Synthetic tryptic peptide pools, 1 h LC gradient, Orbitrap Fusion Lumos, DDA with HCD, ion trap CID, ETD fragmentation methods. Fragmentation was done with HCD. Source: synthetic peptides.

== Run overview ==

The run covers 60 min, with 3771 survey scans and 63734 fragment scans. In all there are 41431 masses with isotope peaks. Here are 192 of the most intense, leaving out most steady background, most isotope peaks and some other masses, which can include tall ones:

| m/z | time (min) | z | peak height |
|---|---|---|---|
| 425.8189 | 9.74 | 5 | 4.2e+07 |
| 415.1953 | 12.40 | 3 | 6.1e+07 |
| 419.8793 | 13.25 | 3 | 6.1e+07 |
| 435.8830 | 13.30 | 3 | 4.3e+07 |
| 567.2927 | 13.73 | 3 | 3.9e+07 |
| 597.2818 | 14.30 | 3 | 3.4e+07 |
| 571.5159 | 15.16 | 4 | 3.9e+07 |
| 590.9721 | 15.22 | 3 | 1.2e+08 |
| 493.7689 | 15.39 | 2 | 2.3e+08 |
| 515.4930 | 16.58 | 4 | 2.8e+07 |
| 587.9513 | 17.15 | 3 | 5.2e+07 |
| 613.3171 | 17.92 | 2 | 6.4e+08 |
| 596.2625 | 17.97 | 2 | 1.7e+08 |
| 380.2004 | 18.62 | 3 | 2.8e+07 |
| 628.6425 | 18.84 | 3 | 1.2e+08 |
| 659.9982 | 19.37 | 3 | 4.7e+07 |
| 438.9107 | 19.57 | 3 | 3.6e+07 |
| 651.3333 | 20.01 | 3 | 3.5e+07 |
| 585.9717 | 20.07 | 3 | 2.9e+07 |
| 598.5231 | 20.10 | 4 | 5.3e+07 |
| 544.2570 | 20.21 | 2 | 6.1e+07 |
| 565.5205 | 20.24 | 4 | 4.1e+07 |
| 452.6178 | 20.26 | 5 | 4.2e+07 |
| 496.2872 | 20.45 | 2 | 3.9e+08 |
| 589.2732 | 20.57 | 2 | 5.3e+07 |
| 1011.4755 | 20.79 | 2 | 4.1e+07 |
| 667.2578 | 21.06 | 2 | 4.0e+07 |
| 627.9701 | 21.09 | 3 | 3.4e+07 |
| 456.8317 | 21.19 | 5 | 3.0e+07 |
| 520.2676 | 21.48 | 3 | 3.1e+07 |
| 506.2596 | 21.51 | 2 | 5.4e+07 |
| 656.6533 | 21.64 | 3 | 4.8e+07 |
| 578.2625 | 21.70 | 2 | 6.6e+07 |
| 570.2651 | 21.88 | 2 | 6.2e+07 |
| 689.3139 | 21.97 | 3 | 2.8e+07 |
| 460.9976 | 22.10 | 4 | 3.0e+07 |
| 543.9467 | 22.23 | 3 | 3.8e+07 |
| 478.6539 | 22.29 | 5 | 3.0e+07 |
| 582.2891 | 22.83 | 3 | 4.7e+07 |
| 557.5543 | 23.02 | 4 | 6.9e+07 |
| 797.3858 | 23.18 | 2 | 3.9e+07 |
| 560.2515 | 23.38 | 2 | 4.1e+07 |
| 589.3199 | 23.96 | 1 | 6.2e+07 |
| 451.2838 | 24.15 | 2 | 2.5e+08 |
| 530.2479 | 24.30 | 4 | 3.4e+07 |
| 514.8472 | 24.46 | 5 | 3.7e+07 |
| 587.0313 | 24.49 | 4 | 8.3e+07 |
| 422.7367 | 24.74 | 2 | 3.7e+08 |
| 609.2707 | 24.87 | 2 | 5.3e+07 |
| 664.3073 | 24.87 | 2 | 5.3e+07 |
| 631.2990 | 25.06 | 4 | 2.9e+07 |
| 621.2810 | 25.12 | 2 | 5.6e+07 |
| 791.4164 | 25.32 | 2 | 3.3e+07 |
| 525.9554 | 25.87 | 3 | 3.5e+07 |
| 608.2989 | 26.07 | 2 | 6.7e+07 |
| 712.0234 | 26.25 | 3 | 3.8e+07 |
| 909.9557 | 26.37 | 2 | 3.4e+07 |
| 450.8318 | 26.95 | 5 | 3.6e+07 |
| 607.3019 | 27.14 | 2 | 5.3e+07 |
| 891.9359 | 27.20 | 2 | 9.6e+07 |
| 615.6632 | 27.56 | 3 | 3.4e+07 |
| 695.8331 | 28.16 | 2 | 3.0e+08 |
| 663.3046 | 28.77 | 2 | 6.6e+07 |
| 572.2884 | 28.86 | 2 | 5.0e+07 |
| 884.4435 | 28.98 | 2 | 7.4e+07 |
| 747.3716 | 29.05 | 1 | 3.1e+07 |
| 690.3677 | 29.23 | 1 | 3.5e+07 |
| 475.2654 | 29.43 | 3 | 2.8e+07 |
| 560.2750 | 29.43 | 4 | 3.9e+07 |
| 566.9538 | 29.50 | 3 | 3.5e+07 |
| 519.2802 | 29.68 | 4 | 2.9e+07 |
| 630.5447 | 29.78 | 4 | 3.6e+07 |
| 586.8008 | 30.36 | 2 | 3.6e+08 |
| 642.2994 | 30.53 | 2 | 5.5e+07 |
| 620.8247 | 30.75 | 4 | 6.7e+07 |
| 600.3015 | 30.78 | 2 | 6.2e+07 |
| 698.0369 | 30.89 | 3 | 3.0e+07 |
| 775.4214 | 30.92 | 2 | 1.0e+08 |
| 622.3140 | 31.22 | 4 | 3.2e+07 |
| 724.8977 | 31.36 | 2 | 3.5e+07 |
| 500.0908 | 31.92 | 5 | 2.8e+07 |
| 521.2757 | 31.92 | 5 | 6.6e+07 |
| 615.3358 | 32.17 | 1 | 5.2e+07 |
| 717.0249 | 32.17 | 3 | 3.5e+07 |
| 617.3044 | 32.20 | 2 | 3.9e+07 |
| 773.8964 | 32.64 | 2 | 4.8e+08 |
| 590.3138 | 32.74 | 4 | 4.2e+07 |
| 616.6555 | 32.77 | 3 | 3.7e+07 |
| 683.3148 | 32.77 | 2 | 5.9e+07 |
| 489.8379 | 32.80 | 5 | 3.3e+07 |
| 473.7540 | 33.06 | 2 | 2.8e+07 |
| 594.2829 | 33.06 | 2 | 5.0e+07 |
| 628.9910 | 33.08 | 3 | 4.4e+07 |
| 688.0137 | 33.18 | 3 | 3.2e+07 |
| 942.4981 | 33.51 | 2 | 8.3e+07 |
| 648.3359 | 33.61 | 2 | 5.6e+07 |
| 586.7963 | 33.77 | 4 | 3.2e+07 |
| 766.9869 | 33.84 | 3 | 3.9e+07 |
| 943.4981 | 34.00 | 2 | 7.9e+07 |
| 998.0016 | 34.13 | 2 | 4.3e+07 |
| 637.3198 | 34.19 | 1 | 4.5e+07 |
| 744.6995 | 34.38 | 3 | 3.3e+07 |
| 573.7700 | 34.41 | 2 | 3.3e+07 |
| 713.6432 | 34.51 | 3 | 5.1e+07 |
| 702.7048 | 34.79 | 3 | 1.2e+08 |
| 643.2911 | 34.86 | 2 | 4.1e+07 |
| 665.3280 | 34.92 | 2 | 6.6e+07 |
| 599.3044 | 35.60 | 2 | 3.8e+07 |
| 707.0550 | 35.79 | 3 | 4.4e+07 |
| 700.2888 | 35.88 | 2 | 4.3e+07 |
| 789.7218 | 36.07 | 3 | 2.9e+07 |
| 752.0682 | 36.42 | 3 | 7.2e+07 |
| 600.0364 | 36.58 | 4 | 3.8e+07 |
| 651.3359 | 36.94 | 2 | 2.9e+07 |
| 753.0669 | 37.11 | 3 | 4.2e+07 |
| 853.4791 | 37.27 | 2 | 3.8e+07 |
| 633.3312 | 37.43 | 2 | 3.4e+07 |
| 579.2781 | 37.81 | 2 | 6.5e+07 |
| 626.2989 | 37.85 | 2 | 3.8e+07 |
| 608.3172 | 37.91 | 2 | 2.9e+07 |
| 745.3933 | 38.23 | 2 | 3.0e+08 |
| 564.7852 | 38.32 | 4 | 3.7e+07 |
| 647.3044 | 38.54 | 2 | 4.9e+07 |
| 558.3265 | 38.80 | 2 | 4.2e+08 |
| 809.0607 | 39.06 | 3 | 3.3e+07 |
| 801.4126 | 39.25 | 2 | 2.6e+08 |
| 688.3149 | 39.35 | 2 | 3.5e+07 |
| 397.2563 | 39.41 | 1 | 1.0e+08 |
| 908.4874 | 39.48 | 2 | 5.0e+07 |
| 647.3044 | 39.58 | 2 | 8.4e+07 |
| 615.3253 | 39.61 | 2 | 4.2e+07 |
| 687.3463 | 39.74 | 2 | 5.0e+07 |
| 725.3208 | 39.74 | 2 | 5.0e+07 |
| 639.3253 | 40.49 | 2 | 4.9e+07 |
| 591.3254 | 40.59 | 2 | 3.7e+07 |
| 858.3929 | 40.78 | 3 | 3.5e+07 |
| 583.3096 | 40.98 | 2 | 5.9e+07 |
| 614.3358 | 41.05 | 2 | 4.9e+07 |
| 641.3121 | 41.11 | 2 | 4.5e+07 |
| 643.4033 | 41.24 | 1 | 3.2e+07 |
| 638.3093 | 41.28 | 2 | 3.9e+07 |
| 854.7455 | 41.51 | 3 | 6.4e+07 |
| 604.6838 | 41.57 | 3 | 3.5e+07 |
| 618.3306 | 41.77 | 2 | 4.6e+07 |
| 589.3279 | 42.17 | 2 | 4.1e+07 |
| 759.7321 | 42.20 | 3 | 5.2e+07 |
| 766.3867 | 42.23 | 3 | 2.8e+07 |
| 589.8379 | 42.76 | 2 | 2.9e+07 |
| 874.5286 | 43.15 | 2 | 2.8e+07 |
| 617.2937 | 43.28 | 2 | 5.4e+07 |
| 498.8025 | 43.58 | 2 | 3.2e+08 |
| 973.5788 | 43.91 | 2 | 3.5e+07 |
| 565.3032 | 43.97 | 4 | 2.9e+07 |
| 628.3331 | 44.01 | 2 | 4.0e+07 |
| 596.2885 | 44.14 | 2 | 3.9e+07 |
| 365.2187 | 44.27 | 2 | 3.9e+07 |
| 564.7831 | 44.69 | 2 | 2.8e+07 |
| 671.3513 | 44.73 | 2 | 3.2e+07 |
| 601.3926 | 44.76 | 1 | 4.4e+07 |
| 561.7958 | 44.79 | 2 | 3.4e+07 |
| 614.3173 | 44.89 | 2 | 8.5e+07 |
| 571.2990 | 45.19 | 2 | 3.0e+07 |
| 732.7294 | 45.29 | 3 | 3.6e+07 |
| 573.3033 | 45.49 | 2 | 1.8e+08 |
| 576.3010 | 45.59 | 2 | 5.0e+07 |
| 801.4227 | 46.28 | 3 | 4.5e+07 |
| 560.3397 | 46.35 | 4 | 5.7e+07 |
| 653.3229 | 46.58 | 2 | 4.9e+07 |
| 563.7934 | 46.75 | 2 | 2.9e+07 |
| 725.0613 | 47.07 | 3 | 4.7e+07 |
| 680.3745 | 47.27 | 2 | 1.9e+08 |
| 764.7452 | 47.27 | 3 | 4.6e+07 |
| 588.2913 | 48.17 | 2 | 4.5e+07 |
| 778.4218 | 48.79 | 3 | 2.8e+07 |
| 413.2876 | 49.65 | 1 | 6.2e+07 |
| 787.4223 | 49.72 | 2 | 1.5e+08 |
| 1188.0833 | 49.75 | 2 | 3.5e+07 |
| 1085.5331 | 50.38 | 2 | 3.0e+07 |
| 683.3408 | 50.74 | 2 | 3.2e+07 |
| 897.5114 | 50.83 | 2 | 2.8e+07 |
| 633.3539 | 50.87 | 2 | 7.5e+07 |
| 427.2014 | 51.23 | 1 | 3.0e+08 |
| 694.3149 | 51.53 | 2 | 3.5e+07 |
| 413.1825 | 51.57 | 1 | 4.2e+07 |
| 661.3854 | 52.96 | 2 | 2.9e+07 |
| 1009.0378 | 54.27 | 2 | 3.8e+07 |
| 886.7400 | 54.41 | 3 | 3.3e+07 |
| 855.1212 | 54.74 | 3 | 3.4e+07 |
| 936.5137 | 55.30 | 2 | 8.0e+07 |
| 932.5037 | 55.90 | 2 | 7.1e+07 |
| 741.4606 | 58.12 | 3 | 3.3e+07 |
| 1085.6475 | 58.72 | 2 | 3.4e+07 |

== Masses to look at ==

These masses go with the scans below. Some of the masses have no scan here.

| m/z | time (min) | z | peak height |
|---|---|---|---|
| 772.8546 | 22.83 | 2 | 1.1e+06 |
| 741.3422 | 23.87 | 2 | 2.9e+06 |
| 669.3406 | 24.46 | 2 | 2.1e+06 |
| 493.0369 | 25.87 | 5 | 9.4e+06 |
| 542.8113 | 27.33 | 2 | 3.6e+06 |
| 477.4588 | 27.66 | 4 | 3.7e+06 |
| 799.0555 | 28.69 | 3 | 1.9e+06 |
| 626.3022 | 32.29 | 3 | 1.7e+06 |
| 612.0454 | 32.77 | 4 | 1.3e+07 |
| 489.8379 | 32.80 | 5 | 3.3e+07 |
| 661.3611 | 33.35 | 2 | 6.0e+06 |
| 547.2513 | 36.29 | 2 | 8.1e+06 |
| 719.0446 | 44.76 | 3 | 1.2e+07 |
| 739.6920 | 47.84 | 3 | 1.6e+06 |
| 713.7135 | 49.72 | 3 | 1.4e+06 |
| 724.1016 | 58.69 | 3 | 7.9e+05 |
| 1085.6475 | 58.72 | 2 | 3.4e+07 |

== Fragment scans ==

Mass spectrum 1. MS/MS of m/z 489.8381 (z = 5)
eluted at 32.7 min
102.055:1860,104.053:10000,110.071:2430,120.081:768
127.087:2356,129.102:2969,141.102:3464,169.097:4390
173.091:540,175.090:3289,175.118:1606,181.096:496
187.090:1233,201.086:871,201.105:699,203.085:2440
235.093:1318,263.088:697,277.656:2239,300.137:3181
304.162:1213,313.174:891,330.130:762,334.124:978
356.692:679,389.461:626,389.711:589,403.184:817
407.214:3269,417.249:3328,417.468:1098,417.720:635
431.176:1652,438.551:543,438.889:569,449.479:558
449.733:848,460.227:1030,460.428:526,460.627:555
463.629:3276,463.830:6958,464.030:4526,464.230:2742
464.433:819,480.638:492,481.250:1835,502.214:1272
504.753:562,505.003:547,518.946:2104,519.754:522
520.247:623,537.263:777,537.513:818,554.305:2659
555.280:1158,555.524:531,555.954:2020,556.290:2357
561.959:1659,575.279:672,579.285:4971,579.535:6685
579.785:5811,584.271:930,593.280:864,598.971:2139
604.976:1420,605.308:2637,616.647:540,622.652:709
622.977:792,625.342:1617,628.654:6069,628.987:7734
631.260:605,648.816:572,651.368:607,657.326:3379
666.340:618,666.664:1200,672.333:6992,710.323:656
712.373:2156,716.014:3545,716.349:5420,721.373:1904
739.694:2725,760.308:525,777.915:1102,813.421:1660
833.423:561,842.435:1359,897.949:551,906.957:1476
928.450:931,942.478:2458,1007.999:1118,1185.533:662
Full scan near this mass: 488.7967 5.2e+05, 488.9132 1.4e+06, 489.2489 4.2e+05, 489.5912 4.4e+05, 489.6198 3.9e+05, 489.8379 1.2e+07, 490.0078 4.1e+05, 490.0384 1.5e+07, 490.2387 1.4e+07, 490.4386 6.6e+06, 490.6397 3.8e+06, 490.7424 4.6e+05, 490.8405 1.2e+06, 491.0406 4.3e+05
Top candidate: MPAMMAEELKKEQDTSAHLER (0.99)
Labelled peaks:
imm(E): 102.055
imm(M): 104.053
imm(H): 110.071
int(PA-CO): 141.102
int(PA): 169.097
int(AE-CO): 173.091
int(AM-CO): 175.090
y1: 175.118
int(AE): 201.086
a2: 201.105
int(AM): 203.085
int(MM-CO): 235.093
int(MM): 263.088
y4^2: 277.656
b3: 300.137
y2: 304.162
y5^2: 313.174
int(AEE): 330.130
int(AMM): 334.124
y6^2: 356.692
a4: 403.184
y7^2: 407.214
y3: 417.249
b4: 431.176
y11^3: 438.551
y11^3 13C: 438.889
y20^5: 463.629
y20^5 13C: 463.830
y20^5 13C2: 464.030
y20^5 13C3: 464.230
y12^3: 481.250
int(PAMMA): 502.214
y13^3: 518.946
y9-H2O^2: 519.754
y9-NH3^2: 520.247
y4: 554.305
y14^3: 561.959
y10-H2O^2: 584.271
y10^2: 593.280
y15^3: 604.976
y15^3 13C: 605.308
y5: 625.342
y16^3: 628.654
y16^3 13C: 628.987
int(PAMMAE): 631.260
y11-NH3^2: 648.816
y11^2: 657.326
y17^3: 672.333
y6: 712.373
y18^3: 716.014
y18^3 13C: 716.349
y12^2: 721.373
y19^3: 739.694
y13^2: 777.915
y7: 813.421
y14-H2O^2: 833.423
y14^2: 842.435
y15-H2O^2: 897.949
y15^2: 906.957
y8: 928.450
y16^2: 942.478
y17^2: 1007.999

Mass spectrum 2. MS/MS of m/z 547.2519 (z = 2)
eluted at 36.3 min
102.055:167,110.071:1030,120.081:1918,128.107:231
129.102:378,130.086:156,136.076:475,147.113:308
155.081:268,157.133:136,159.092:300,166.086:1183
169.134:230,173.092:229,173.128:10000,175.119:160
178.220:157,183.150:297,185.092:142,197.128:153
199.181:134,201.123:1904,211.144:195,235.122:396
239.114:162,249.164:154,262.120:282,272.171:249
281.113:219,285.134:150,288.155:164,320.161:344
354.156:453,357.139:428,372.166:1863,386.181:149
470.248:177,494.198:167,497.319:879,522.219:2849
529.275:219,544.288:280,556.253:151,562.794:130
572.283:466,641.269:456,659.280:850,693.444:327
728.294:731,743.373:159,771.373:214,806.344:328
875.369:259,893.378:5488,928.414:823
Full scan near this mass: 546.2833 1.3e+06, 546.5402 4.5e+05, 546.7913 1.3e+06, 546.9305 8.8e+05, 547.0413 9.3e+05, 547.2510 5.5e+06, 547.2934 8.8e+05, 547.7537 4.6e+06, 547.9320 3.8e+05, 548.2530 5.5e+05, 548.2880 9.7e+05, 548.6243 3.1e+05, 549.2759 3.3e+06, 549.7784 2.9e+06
Top candidate: SISFHPSGDF (0.99)
Labelled peaks:
imm(H): 110.071
imm(F): 120.081
y1: 166.086
a2: 173.128
int(PS): 185.092
b2: 201.123
int(HP): 235.122
y2: 281.113
int(FH): 285.134
b3: 288.155
int(SFH-H2O): 354.156
int(PSGD): 357.139
int(SFH): 372.166
y5: 522.219
a5: 544.288
b5: 572.283
y6-H2O: 641.269
y6: 659.280
y7: 806.344
y8-H2O: 875.369
y8: 893.378
b9: 928.414

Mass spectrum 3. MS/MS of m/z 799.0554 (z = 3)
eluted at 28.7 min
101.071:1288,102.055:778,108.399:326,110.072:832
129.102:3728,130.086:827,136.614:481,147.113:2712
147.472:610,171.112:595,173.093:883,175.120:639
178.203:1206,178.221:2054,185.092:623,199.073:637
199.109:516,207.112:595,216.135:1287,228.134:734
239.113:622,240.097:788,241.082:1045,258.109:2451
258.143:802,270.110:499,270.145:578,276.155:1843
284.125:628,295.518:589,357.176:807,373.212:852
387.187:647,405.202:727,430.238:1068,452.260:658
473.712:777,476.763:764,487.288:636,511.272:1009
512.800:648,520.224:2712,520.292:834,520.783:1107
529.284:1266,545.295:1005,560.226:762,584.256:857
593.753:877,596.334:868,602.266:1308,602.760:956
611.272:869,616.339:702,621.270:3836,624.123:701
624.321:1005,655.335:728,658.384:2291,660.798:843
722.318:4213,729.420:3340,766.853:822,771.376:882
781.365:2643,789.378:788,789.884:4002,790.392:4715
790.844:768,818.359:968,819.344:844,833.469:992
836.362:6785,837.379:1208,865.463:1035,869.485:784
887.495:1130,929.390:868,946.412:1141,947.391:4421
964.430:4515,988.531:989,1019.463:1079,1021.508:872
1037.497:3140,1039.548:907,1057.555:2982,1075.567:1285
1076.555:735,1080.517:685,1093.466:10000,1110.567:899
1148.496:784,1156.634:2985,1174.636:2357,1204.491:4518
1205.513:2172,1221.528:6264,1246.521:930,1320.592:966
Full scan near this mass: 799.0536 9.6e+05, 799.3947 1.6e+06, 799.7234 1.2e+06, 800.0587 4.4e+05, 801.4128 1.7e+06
Top candidate: SKLSELAASTSVQEQNTTDEEK (0.99)
Labelled peaks:
imm(Q): 101.071
imm(E): 102.055
y1-H2O: 129.102
y1-NH3: 130.086
y1: 147.113
b2-NH3: 199.109
b2: 216.135
int(VQ): 228.134
int(QE-H2O): 240.097
int(QE): 258.109
y2-H2O: 258.143
y2: 276.155
int(VQE): 357.176
y3-H2O: 387.187
y3: 405.202
y8-H2O^2: 473.712
y4: 520.224
b11-H2O^2: 529.284
b5: 545.295
y10-H2O^2: 602.266
y10-NH3^2: 602.760
y10^2: 611.272
y5: 621.270
b6: 658.384
y11^2: 660.798
y6: 722.318
b7: 729.420
b15-H2O^2: 771.376
y7-H2O: 818.359
y7-NH3: 819.344
y7: 836.362
y7 13C: 837.379
b9-H2O: 869.485
b9: 887.495
y8-H2O: 946.412
y8-NH3: 947.391
y8: 964.430
b10: 988.531
b11-H2O: 1057.555
b11: 1075.567
b11 13C: 1076.555
y9: 1093.466
b12-H2O: 1156.634
b12: 1174.636
y10-NH3: 1204.491
y10-NH3 13C: 1205.513
y10: 1221.528
y11: 1320.592

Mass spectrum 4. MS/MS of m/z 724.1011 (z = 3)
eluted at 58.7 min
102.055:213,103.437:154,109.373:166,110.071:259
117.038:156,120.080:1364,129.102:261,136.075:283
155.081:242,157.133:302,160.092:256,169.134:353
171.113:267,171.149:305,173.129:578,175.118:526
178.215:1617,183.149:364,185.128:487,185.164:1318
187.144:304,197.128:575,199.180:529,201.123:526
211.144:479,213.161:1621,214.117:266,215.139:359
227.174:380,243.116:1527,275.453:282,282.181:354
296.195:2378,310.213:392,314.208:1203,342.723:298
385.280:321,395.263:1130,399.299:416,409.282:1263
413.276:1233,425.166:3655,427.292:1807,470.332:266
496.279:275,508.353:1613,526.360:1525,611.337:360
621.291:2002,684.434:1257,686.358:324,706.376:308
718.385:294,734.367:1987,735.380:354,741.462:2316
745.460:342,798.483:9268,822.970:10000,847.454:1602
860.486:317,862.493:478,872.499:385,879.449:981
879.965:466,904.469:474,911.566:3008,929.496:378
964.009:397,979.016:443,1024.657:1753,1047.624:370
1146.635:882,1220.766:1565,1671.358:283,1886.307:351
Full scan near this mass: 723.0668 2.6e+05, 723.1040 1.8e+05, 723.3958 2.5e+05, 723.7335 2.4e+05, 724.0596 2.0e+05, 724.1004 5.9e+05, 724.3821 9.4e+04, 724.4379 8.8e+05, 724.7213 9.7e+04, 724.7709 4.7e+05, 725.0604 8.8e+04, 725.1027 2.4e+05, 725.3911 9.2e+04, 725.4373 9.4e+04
Top candidate: LTVLVPPDDPVILGGPVISLR (0.99)
Labelled peaks:
int(GP): 155.081
int(LG): 171.113
int(TV-CO): 173.129
y1: 175.118
int(VL-CO): 185.164
a2: 187.144
b2-H2O: 197.128
int(IL-CO): 199.180
int(TV): 201.123
int(VL): 213.161
b2: 215.139
int(IL): 227.174
b3-H2O: 296.195
int(LVP): 310.213
b3: 314.208
y6^2: 342.723
a4: 399.299
b4-H2O: 409.282
int(TVLV): 413.276
int(PPDD): 425.166
b4: 427.292
b5-H2O: 508.353
b5: 526.360
int(PPDDPV): 621.291
y6: 684.434
y7: 741.462
y8: 798.483
y16^2: 822.970
y17^2: 872.499
y9: 911.566
y10: 1024.657
b11: 1146.635
y12: 1220.766

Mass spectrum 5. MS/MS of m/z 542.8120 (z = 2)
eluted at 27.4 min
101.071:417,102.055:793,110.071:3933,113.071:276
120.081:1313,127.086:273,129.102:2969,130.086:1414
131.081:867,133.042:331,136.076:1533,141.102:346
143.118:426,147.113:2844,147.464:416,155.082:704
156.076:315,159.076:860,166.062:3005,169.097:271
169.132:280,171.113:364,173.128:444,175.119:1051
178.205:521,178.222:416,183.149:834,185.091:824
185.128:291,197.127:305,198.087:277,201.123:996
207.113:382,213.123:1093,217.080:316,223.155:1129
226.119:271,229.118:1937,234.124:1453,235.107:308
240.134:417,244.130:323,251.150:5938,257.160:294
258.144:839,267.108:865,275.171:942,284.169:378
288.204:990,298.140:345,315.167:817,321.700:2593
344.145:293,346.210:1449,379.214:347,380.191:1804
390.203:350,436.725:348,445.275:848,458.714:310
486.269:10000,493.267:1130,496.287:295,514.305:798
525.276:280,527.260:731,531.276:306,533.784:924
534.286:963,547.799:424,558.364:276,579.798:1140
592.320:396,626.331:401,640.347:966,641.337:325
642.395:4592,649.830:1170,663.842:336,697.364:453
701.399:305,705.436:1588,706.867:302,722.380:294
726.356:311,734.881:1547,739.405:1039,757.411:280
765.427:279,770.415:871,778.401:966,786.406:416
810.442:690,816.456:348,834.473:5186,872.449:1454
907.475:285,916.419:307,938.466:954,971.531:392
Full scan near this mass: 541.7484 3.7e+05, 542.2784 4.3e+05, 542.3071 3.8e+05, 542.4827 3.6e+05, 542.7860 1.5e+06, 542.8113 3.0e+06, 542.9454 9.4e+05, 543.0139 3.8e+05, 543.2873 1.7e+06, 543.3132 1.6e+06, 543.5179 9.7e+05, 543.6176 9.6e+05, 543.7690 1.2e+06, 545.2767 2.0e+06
Top candidate: IHEFLVAQK (0.99)
Labelled peaks:
imm(Q): 101.071
imm(E): 102.055
imm(H): 110.071
imm(F): 120.081
y1-H2O: 129.102
y1-NH3: 130.086
int(VA-CO): 143.118
y1: 147.113
int(VA): 171.113
a2: 223.155
b2: 251.150
y2-H2O: 257.160
y2-NH3: 258.144
int(HE): 267.108
y2: 275.171
y3: 346.210
b3: 380.191
int(EFL): 390.203
y4: 445.275
y8^2: 486.269
b4: 527.260
y5: 558.364
b5: 640.347
y6: 705.436
b6: 739.405
b7: 810.442
y7-H2O: 816.456
y7: 834.473
y8: 971.531

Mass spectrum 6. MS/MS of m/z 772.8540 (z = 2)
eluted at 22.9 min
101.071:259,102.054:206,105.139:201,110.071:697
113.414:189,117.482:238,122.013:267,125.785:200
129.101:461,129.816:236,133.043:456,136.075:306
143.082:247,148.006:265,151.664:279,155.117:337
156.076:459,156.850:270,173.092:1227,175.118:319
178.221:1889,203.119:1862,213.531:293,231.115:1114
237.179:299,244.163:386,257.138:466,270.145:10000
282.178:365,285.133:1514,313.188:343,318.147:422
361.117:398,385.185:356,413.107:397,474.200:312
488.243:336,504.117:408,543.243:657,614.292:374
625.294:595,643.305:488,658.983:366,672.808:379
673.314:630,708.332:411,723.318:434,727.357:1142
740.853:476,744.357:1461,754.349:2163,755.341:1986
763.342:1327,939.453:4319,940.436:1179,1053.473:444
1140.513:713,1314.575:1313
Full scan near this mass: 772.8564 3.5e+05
Top candidate: VMSSSNPDLAGTHSAA (0.99)
Labelled peaks:
imm(H): 110.071
y2-H2O: 143.082
a2: 203.119
b2: 231.115
b3: 318.147
y4: 385.185
b5-H2O: 474.200
y6: 543.243
y7: 614.292
y15^2: 723.318
y8: 727.357
y10: 939.453
y11: 1053.473
y12: 1140.513
y14: 1314.575

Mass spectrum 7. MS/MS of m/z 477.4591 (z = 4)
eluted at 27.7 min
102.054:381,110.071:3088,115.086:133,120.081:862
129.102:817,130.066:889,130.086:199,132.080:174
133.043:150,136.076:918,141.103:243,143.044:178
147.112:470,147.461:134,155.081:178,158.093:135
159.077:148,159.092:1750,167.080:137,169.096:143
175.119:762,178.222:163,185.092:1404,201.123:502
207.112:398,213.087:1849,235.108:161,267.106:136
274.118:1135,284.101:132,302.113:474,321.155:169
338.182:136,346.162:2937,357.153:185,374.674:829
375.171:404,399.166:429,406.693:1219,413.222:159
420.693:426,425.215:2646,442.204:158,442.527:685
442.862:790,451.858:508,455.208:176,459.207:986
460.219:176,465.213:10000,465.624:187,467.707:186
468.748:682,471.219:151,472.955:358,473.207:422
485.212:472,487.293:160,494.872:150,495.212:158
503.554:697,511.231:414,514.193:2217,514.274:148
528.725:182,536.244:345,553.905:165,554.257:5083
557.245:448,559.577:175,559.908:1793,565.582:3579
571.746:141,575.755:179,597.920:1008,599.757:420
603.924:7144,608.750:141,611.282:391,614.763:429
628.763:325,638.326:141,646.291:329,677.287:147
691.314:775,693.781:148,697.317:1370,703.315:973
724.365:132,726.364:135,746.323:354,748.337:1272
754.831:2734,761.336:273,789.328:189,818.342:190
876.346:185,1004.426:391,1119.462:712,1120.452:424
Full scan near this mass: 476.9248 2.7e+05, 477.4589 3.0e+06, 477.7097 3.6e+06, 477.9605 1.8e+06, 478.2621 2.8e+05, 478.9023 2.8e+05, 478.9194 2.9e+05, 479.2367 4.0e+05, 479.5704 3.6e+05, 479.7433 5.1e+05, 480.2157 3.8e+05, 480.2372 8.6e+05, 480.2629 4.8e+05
Top candidate: PDWDSRESWGHESYR (0.99)
Labelled peaks:
imm(E): 102.054
imm(H): 110.071
imm(Y): 136.076
y1-NH3: 158.093
imm(W): 159.092
y1: 175.119
a2: 185.092
b2: 213.087
int(HE): 267.106
int(SW): 274.118
int(DW): 302.113
y2-NH3: 321.155
y2: 338.182
y5^2: 346.162
y6^2: 374.674
y6^2 13C: 375.171
b3: 399.166
y3: 425.215
b11^3: 451.858
int(SRES): 460.219
y11^3: 465.213
y7^2: 467.707
p-H2O^4: 472.955
p-H2O^4 13C: 473.207
b12^3: 494.872
b12^3 13C: 495.212
y12^3: 503.554
y8^2: 511.231
b4: 514.193
y4-H2O: 536.244
y4: 554.257
y13^3: 565.582
y9^2: 575.755
y14^3: 603.924
b10^2: 608.750
b11^2: 677.287
y5: 691.314
y11^2: 697.317
y12-NH3^2: 746.323
y6: 748.337
y12^2: 754.831
y8-NH3: 1004.426

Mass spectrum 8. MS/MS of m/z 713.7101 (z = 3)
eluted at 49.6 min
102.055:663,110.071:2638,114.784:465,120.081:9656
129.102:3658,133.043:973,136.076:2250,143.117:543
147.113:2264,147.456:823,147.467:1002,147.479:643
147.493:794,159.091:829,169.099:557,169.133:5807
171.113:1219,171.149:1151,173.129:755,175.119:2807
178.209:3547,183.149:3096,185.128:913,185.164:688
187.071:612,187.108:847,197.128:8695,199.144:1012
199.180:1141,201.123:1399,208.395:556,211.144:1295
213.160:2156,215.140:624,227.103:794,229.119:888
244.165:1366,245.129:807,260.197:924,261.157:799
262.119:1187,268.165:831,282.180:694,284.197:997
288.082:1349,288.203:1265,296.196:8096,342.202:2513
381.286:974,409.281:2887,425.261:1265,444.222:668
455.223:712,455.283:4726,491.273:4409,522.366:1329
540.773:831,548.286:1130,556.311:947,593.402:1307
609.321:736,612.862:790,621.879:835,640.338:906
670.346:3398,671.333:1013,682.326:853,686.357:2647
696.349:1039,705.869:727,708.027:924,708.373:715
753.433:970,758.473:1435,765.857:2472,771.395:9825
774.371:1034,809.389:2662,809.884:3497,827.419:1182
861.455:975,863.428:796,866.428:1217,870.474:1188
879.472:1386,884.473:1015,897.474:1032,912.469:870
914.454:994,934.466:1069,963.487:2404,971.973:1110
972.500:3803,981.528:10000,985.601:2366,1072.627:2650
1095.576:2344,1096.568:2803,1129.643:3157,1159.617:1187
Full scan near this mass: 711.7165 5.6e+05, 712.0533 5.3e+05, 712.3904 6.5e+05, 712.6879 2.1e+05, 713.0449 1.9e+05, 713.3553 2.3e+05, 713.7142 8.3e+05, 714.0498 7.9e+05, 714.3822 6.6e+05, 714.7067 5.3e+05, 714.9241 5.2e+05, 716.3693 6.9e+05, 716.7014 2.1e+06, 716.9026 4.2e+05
Top candidate: PVVLLAC[Carbamidomethyl]GSFNPITNMHLR (0.99)
Labelled peaks:
imm(H): 110.071
imm(F): 120.081
imm(C(cam)): 133.043
a2: 169.133
int(VV-CO): 171.149
y1: 175.119
int(PI-CO): 183.149
int(LA): 185.128
int(VL-CO): 185.164
b2: 197.128
int(VV): 199.144
int(PI): 211.144
int(VL): 213.160
int(IT): 215.140
int(FN): 262.119
y2: 288.203
b3: 296.196
a4: 381.286
b4: 409.281
y3: 425.261
y8^2: 491.273
b5: 522.366
y9^2: 548.286
y4: 556.311
b6: 593.402
y5: 670.346
p-NH3^3: 708.027
p-NH3^3 13C: 708.373
b7: 753.433
y6: 771.395
y14^2: 809.389
y14^2 13C: 809.884
b9-H2O: 879.472
y7: 884.473
b9: 897.474
y8: 981.528
y9: 1095.576
y9 13C: 1096.568

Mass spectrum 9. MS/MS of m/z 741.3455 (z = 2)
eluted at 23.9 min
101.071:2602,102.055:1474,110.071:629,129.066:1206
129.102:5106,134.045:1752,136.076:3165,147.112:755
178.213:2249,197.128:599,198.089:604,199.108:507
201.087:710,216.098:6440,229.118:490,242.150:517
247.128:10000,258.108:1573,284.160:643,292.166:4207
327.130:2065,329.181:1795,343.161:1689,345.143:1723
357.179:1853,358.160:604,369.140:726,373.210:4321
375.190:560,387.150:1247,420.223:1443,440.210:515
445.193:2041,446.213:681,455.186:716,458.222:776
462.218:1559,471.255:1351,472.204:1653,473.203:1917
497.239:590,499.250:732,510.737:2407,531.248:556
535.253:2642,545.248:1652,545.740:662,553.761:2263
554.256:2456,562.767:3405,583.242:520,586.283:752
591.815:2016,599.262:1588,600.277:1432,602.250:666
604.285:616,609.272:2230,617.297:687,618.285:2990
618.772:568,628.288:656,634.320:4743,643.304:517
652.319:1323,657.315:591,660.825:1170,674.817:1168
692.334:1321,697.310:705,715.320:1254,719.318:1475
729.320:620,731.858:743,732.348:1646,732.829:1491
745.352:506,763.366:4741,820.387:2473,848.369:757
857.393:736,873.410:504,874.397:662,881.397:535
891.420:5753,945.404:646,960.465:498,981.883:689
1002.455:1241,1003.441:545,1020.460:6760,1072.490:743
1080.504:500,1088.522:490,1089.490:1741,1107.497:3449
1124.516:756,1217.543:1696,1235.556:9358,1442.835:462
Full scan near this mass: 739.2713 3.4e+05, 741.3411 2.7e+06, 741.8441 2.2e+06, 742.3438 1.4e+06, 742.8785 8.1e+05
Top candidate: YKQDVEGAESQLD (0.98)
Labelled peaks:
imm(Q): 101.071
imm(E): 102.055
int(GA): 129.066
y1: 134.045
imm(Y): 136.076
int(SQ-H2O): 198.089
int(AE): 201.087
int(SQ): 216.098
y2-H2O: 229.118
int(QL): 242.150
y2: 247.128
int(EGA): 258.108
b2: 292.166
int(ESQ-H2O): 327.130
int(SQL): 329.181
int(QDV): 343.161
int(ESQ): 345.143
y3-H2O: 357.179
y3-NH3: 358.160
y3: 375.190
int(EGAE): 387.150
b3: 420.223
y4-NH3: 445.193
b8^2: 446.213
int(ESQL): 458.222
y4: 462.218
int(KQDV): 471.255
int(QDVE): 472.204
b9^2: 510.737
b4: 535.253
b10-H2O^2: 545.248
b10-NH3^2: 545.740
b10^2: 554.256
b11-H2O^2: 609.272
b5-NH3: 617.297
b11^2: 618.285
b5: 634.320
b12^2: 674.817
y7: 719.318
p-H2O^2: 732.348
p-NH3^2: 732.829
b6-H2O: 745.352
b6: 763.366
b7: 820.387
y8: 848.369
b8-H2O: 873.410
b8-NH3: 874.397
b8: 891.420
b9-H2O: 1002.455
b9-NH3: 1003.441
b9: 1020.460
b10-H2O: 1089.490
b10: 1107.497
b11-H2O: 1217.543
b11: 1235.556

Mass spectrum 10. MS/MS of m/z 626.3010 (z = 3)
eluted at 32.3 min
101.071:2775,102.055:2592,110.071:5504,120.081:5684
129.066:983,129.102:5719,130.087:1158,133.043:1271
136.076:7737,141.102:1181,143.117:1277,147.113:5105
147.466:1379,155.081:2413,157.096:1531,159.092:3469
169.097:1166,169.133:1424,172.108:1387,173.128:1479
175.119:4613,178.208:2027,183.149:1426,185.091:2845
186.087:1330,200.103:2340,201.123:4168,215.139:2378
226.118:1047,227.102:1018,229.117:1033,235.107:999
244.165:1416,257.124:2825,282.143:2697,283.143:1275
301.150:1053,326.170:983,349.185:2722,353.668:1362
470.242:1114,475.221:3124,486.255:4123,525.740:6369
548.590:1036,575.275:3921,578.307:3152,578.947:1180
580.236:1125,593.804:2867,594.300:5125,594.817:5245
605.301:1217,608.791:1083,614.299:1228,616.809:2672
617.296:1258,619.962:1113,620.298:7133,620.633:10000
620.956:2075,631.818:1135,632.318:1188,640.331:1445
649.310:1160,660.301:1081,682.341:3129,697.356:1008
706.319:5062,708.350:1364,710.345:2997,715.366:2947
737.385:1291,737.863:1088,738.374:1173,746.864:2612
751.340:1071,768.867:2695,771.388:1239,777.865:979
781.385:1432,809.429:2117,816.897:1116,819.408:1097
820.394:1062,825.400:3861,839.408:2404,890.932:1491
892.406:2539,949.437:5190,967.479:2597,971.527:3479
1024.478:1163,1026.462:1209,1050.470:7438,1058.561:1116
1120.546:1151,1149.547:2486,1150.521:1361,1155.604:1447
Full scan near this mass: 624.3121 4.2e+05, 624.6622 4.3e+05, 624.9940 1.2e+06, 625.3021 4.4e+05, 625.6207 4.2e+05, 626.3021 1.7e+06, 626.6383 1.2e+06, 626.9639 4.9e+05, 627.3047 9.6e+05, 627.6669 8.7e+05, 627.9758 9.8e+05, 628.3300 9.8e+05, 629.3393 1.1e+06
Top candidate: QAGQETLVTGWGYHSSR (0.99)
Labelled peaks:
a1: 101.071
imm(E): 102.055
imm(H): 110.071
int(AG): 129.066
imm(Y): 136.076
imm(W): 159.092
a2: 172.108
int(VT-CO): 173.128
y1: 175.119
int(GQ): 186.087
b2: 200.103
int(VT): 201.123
int(TL): 215.139
y4-NH3^2: 235.107
b3: 257.124
y3: 349.185
y6^2: 353.668
y8^2: 475.221
y4: 486.255
y9^2: 525.740
y10^2: 575.275
p-H2O^3: 620.298
p-NH3^3: 620.633
y11^2: 631.818
y11^2 13C: 632.318
y5: 649.310
y12^2: 682.341
y6: 706.319
b7-H2O: 710.345
y13-H2O^2: 737.863
y13-H2O^2 13C: 738.374
y13^2: 746.864
b8-H2O: 809.429
y15^2: 839.408
y7: 892.406
y8: 949.437
b10-H2O: 967.479
y9: 1050.470
y10: 1149.547

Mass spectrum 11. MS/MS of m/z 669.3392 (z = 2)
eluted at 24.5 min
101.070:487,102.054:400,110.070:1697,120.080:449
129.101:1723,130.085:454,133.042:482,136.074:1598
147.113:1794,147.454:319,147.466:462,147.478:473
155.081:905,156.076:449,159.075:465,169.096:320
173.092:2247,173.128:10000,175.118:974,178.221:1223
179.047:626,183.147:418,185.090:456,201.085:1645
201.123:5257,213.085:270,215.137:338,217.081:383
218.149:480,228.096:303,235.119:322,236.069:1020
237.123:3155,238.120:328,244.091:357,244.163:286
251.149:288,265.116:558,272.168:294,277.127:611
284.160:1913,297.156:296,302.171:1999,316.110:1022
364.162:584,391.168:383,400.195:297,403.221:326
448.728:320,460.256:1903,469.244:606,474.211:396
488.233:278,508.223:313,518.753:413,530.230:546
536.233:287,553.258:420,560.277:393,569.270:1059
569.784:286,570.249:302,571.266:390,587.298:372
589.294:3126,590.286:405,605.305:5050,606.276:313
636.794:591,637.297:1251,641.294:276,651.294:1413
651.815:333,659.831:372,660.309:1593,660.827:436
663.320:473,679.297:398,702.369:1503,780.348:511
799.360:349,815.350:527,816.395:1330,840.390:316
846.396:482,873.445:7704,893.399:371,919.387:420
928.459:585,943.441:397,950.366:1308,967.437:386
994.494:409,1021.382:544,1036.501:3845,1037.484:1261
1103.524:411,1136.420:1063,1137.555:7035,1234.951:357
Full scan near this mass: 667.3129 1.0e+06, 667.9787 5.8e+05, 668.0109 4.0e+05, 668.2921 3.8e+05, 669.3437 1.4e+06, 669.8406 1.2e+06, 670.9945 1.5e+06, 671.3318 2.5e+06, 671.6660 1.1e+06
Top candidate: TVTYGNIEGNAAK (0.99)
Labelled peaks:
imm(E): 102.054
y1-H2O: 129.101
y1-NH3: 130.085
imm(Y): 136.074
y1: 147.113
a2: 173.128
b2: 201.123
y2: 218.149
int(TY-CO): 237.123
int(TY): 265.116
b3-H2O: 284.160
b3: 302.171
y8-NH3^2: 400.195
y4: 403.221
y5: 460.256
y10^2: 518.753
y11-H2O^2: 560.277
y11^2: 569.270
y6-H2O: 571.266
y6: 589.294
p-NH3^2: 660.827
y7: 702.369
y9: 873.445
y10: 1036.501
b11-NH3: 1103.524
y11: 1137.555

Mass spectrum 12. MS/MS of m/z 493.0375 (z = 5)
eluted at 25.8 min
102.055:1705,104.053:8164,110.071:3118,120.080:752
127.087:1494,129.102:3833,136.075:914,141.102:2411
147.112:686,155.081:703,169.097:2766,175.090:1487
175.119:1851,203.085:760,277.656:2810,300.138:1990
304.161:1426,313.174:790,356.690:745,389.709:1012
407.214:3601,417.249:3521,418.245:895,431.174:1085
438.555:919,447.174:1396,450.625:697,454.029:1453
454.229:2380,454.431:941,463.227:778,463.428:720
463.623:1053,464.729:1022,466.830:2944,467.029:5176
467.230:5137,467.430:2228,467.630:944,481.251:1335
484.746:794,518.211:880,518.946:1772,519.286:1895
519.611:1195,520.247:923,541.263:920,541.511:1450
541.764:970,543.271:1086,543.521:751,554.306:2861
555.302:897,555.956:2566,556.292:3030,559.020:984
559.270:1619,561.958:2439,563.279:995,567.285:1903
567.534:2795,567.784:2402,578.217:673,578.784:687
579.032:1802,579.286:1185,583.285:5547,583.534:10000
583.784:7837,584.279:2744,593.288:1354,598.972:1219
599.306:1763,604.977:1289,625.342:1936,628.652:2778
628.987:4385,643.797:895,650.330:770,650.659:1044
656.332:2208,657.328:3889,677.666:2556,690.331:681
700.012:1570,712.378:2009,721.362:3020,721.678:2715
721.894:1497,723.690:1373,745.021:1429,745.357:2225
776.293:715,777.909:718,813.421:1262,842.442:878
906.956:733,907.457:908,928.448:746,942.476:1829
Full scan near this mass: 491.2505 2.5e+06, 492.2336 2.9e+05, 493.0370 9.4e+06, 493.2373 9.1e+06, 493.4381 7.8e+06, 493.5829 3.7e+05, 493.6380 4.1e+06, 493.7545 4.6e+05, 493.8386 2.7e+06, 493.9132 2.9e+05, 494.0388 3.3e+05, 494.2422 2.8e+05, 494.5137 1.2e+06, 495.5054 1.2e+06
Top candidate: MPAMM[Oxidation]AEELKKEQDTSAHLER (0.40) or MPAM[Oxidation]MAEELKKEQDTSAHLER (0.40) or M[Oxidation]PAMMAEELKKEQDTSAHLER (0.15)
The fragments leave the site open.
Labelled peaks for the leading candidate:
imm(E): 102.055
imm(M): 104.053
imm(H): 110.071
y1: 175.119
y4^2: 277.656
b3: 300.138
y2: 304.161
y5^2: 313.174
y6^2: 356.690
y7^2: 407.214
y3: 417.249
y3 13C: 418.245
b4: 431.174
y11^3: 438.555
int(PAMM[Oxidation]): 447.174
y8^2: 464.729
y20^5: 466.830
y20^5 13C: 467.029
y20^5 13C2: 467.230
y20^5 13C3: 467.430
y12^3: 481.251
int(PAMM[Oxidation]A): 518.211
y13^3: 518.946
y13^3 13C: 519.286
y9-NH3^2: 520.247
y4: 554.306
y4 13C: 555.302
y14^3: 561.958
b5: 578.217
y10-H2O^2: 584.279
y10^2: 593.288
y15^3: 604.977
y5: 625.342
y16^3: 628.652
y16^3 13C: 628.987
y11^2: 657.328
y17^3: 677.666
y6: 712.378
y12^2: 721.362
y19^3: 745.021
y19^3 13C: 745.357
y13^2: 777.909
y7: 813.421
y14^2: 842.442
y15^2: 906.956
y15^2 13C: 907.457
y8: 928.448
y16^2: 942.476

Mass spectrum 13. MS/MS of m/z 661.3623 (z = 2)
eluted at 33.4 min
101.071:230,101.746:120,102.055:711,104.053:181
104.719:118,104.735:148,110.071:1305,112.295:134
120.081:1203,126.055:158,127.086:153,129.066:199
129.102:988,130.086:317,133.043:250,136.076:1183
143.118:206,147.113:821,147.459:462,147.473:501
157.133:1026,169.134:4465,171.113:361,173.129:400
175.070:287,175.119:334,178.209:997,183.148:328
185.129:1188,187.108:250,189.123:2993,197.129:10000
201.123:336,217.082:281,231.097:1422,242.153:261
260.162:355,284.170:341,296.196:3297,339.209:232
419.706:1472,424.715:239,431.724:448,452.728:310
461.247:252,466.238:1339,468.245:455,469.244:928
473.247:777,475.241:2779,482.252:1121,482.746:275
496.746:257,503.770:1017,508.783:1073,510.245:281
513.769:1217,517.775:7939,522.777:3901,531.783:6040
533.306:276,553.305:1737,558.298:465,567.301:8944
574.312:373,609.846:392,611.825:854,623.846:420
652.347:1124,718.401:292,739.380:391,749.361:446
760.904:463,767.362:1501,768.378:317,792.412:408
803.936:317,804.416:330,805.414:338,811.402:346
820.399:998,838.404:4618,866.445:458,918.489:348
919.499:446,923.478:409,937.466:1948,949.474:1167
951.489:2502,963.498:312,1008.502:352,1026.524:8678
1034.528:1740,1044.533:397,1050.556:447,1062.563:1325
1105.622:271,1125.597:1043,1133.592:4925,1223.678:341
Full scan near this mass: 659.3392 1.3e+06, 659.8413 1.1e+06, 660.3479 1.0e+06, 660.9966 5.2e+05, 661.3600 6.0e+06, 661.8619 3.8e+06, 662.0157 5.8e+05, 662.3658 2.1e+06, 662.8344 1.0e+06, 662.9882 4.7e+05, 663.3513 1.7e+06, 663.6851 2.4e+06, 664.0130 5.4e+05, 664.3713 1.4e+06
Top candidate: VPVPTSHSGSLALG (0.99)
Labelled peaks:
imm(H): 110.071
int(LA-CO): 157.133
a2: 169.134
y2-H2O: 171.113
int(SL-CO): 173.129
int(LA): 185.129
y2: 189.123
b2: 197.129
int(SL): 201.123
y3-H2O: 242.153
y3: 260.162
b3: 296.196
b9^2: 431.724
b10-H2O^2: 466.238
b10^2: 475.241
y11^2: 513.769
b11-H2O^2: 522.777
b11^2: 531.783
b12-H2O^2: 558.298
b12^2: 567.301
y13^2: 611.825
b13^2: 623.846
p-H2O^2: 652.347
b8: 805.414
b10: 949.474
y11-H2O: 1008.502
y11: 1026.524
b11-H2O: 1044.533
b11: 1062.563
y12: 1125.597
b12: 1133.592

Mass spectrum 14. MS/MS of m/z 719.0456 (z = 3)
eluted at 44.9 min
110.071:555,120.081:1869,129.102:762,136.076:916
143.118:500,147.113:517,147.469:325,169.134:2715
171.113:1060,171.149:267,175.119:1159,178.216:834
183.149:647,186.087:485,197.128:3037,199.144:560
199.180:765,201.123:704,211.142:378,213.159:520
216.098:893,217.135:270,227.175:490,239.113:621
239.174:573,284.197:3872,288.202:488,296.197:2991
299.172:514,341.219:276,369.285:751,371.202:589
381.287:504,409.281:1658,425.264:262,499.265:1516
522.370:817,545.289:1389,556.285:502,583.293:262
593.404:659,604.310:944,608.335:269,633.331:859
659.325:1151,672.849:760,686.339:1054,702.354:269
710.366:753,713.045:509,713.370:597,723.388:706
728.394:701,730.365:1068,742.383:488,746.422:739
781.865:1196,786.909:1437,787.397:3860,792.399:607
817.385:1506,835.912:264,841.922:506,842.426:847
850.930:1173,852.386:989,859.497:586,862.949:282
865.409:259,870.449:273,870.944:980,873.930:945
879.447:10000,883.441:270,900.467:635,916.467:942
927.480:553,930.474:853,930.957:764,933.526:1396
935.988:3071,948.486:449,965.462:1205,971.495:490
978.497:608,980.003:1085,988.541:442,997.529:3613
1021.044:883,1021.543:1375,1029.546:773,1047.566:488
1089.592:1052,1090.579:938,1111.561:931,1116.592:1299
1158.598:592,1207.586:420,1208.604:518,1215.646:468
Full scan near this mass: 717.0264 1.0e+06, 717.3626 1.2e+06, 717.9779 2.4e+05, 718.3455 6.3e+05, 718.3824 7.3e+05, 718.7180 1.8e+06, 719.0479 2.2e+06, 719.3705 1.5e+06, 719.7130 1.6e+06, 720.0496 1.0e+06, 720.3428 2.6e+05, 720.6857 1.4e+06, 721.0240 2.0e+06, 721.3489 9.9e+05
Against scan 8, the neutral mass is about 16.01 Da heavier. Shared peaks include that scan's b2, b3, b4, b5, b6, y1, y2 and y3. Shifted by that mass, divided by the ion's charge: that scan's y5 to 686.339, y6 to 787.397, y7 to 900.467, y8 to 997.529, y8^2 to 499.265.
Top candidate: PVVLLAC[Carbamidomethyl]GSFNPITNM[Oxidation]HLR (0.99)
Labelled peaks:
imm(H): 110.071
imm(F): 120.081
a2: 169.134
int(VV-CO): 171.149
y1: 175.119
int(PI-CO): 183.149
b2: 197.128
int(VV): 199.144
int(LL-CO): 199.180
int(PI): 211.142
int(VL): 213.159
int(TN): 216.098
int(LL): 227.175
y2: 288.202
b3: 296.197
a4: 381.287
b4: 409.281
y3: 425.264
y8^2: 499.265
b5: 522.370
y9^2: 556.285
b6: 593.404
y5: 686.339
p-H2O^3: 713.045
p-NH3^3: 713.370
y6-CH4SO: 723.388
y13^2: 781.865
y6: 787.397
y14^2: 817.385
y15-CH4SO^2: 841.922
y15-CH4SO^2 13C: 842.426
y15-NH3^2: 865.409
y15^2: 873.930
y7-NH3: 883.441
y7: 900.467
y16^2: 930.474
y8-CH4SO: 933.526
y17-NH3^2: 971.495
y17^2: 980.003
y8: 997.529
y18^2: 1029.546
y9-CH4SO: 1047.566
y9: 1111.561
b11: 1158.598

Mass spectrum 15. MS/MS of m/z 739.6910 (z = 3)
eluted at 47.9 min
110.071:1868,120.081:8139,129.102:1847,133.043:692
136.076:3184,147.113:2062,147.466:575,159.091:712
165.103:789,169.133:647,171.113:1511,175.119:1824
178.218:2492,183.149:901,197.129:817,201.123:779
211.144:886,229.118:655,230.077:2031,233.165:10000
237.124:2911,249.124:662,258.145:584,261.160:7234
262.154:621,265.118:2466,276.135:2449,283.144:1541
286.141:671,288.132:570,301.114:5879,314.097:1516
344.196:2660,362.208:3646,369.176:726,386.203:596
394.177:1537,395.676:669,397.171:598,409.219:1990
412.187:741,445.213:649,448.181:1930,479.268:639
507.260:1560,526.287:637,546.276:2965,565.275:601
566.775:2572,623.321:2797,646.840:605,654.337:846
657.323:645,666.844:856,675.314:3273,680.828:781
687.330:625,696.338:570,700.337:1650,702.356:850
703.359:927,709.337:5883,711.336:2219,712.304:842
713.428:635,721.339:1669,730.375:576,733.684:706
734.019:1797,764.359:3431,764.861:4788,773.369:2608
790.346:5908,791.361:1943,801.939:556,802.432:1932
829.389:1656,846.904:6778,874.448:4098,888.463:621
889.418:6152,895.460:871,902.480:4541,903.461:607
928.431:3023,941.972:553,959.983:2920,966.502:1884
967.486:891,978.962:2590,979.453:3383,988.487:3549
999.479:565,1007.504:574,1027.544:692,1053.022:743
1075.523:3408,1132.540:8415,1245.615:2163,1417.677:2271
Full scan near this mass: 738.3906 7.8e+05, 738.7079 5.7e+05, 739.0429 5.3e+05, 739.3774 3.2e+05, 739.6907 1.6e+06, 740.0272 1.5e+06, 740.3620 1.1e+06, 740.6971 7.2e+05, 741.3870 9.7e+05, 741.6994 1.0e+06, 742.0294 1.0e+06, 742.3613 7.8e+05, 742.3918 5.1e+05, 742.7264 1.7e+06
Top candidate: LFTYFQGDIGSVVDEHFSR (0.99)
Labelled peaks:
imm(H): 110.071
imm(F): 120.081
imm(Y): 136.076
int(IG): 171.113
y1: 175.119
int(DI-CO): 201.123
int(DI): 229.118
a2: 233.165
int(TY-CO): 237.124
int(FT): 249.124
int(IGS): 258.145
b2: 261.160
y2: 262.154
int(TY): 265.118
int(FQ): 276.135
int(GDI): 286.141
int(QGD): 301.114
b3-H2O: 344.196
b3: 362.208
int(FTY-H2O): 394.177
y6^2: 395.676
y3: 409.219
int(FTY): 412.187
y7^2: 445.213
int(FQGD): 448.181
b4-H2O: 507.260
y4: 546.276
y10^2: 566.775
y11^2: 623.321
b5-H2O: 654.337
y5-H2O: 657.323
y5: 675.314
y12^2: 680.828
y13-H2O^2: 700.337
y13^2: 709.337
p-H2O^3: 733.684
p-NH3^3: 734.019
y14-H2O^2: 764.359
y14-NH3^2: 764.861
y14^2: 773.369
y6: 790.346
y6 13C: 791.361
y15^2: 846.904
y7: 889.418
y16^2: 928.431
y17^2: 978.962
y17^2 13C: 979.453
y8: 988.487
y9: 1075.523
y10: 1132.540
y11: 1245.615
y13: 1417.677

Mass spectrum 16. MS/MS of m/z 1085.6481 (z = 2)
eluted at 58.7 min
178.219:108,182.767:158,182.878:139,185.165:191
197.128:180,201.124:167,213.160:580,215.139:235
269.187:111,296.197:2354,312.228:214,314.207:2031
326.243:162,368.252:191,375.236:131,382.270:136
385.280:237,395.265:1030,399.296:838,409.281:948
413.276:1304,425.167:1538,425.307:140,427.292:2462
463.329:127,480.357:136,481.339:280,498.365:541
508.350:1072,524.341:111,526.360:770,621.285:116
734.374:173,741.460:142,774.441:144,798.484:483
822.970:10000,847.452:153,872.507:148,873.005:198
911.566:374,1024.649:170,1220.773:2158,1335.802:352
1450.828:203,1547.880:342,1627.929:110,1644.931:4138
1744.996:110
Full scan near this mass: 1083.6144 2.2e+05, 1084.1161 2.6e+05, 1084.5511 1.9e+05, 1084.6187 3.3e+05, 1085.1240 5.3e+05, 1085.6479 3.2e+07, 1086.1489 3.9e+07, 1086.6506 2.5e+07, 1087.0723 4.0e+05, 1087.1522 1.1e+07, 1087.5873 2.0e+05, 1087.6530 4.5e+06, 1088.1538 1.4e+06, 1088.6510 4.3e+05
The same neutral mass as scan 4, in a different charge state and at about the same time. Shared peaks include scan 4's b5, y7, y8, y9, y10, y12, y16^2 and y17^2.
Top candidate: LTVLVPPDDPVILGGPVISLR (0.99)
Labelled peaks:
int(VL-CO): 185.165
b2-H2O: 197.128
int(TV): 201.124
int(VL): 213.160
b2: 215.139
b3-H2O: 296.197
int(VLV): 312.228
b3: 314.207
int(VIL): 326.243
y3: 375.236
a4: 399.296
b4-H2O: 409.281
int(TVLV): 413.276
int(PPDD): 425.167
b4: 427.292
a5: 498.365
b5-H2O: 508.350
b5: 526.360
int(PPDDPV): 621.285
y7: 741.460
y15^2: 774.441
y8: 798.484
y16^2: 822.970
y17^2: 872.507
y17^2 13C: 873.005
y9: 911.566
y10: 1024.649
y12: 1220.773
y13: 1335.802
y14: 1450.828
y15: 1547.880
y16: 1644.931

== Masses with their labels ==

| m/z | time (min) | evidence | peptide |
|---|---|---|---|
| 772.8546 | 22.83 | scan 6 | VMSSSNPDLAGTHSAA |
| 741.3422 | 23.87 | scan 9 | YKQDVEGAESQLD |
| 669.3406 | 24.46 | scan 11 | TVTYGNIEGNAAK |
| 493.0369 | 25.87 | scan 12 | MPAMM[Oxidation]AEELKKEQDTSAHLER (site uncertain) |
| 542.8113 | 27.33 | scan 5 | IHEFLVAQK |
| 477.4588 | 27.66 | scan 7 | PDWDSRESWGHESYR |
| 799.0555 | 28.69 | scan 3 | SKLSELAASTSVQEQNTTDEEK |
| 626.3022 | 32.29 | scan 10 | QAGQETLVTGWGYHSSR |
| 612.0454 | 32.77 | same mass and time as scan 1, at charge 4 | MPAMMAEELKKEQDTSAHLER |
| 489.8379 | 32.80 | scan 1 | MPAMMAEELKKEQDTSAHLER |
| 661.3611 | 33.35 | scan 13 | VPVPTSHSGSLALG |
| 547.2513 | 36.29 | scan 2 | SISFHPSGDF |
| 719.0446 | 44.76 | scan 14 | PVVLLAC[Carbamidomethyl]GSFNPITNM[Oxidation]HLR |
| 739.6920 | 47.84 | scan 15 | LFTYFQGDIGSVVDEHFSR |
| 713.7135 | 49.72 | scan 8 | PVVLLAC[Carbamidomethyl]GSFNPITNMHLR |
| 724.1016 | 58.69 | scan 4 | LTVLVPPDDPVILGGPVISLR |
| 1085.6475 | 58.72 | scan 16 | LTVLVPPDDPVILGGPVISLR |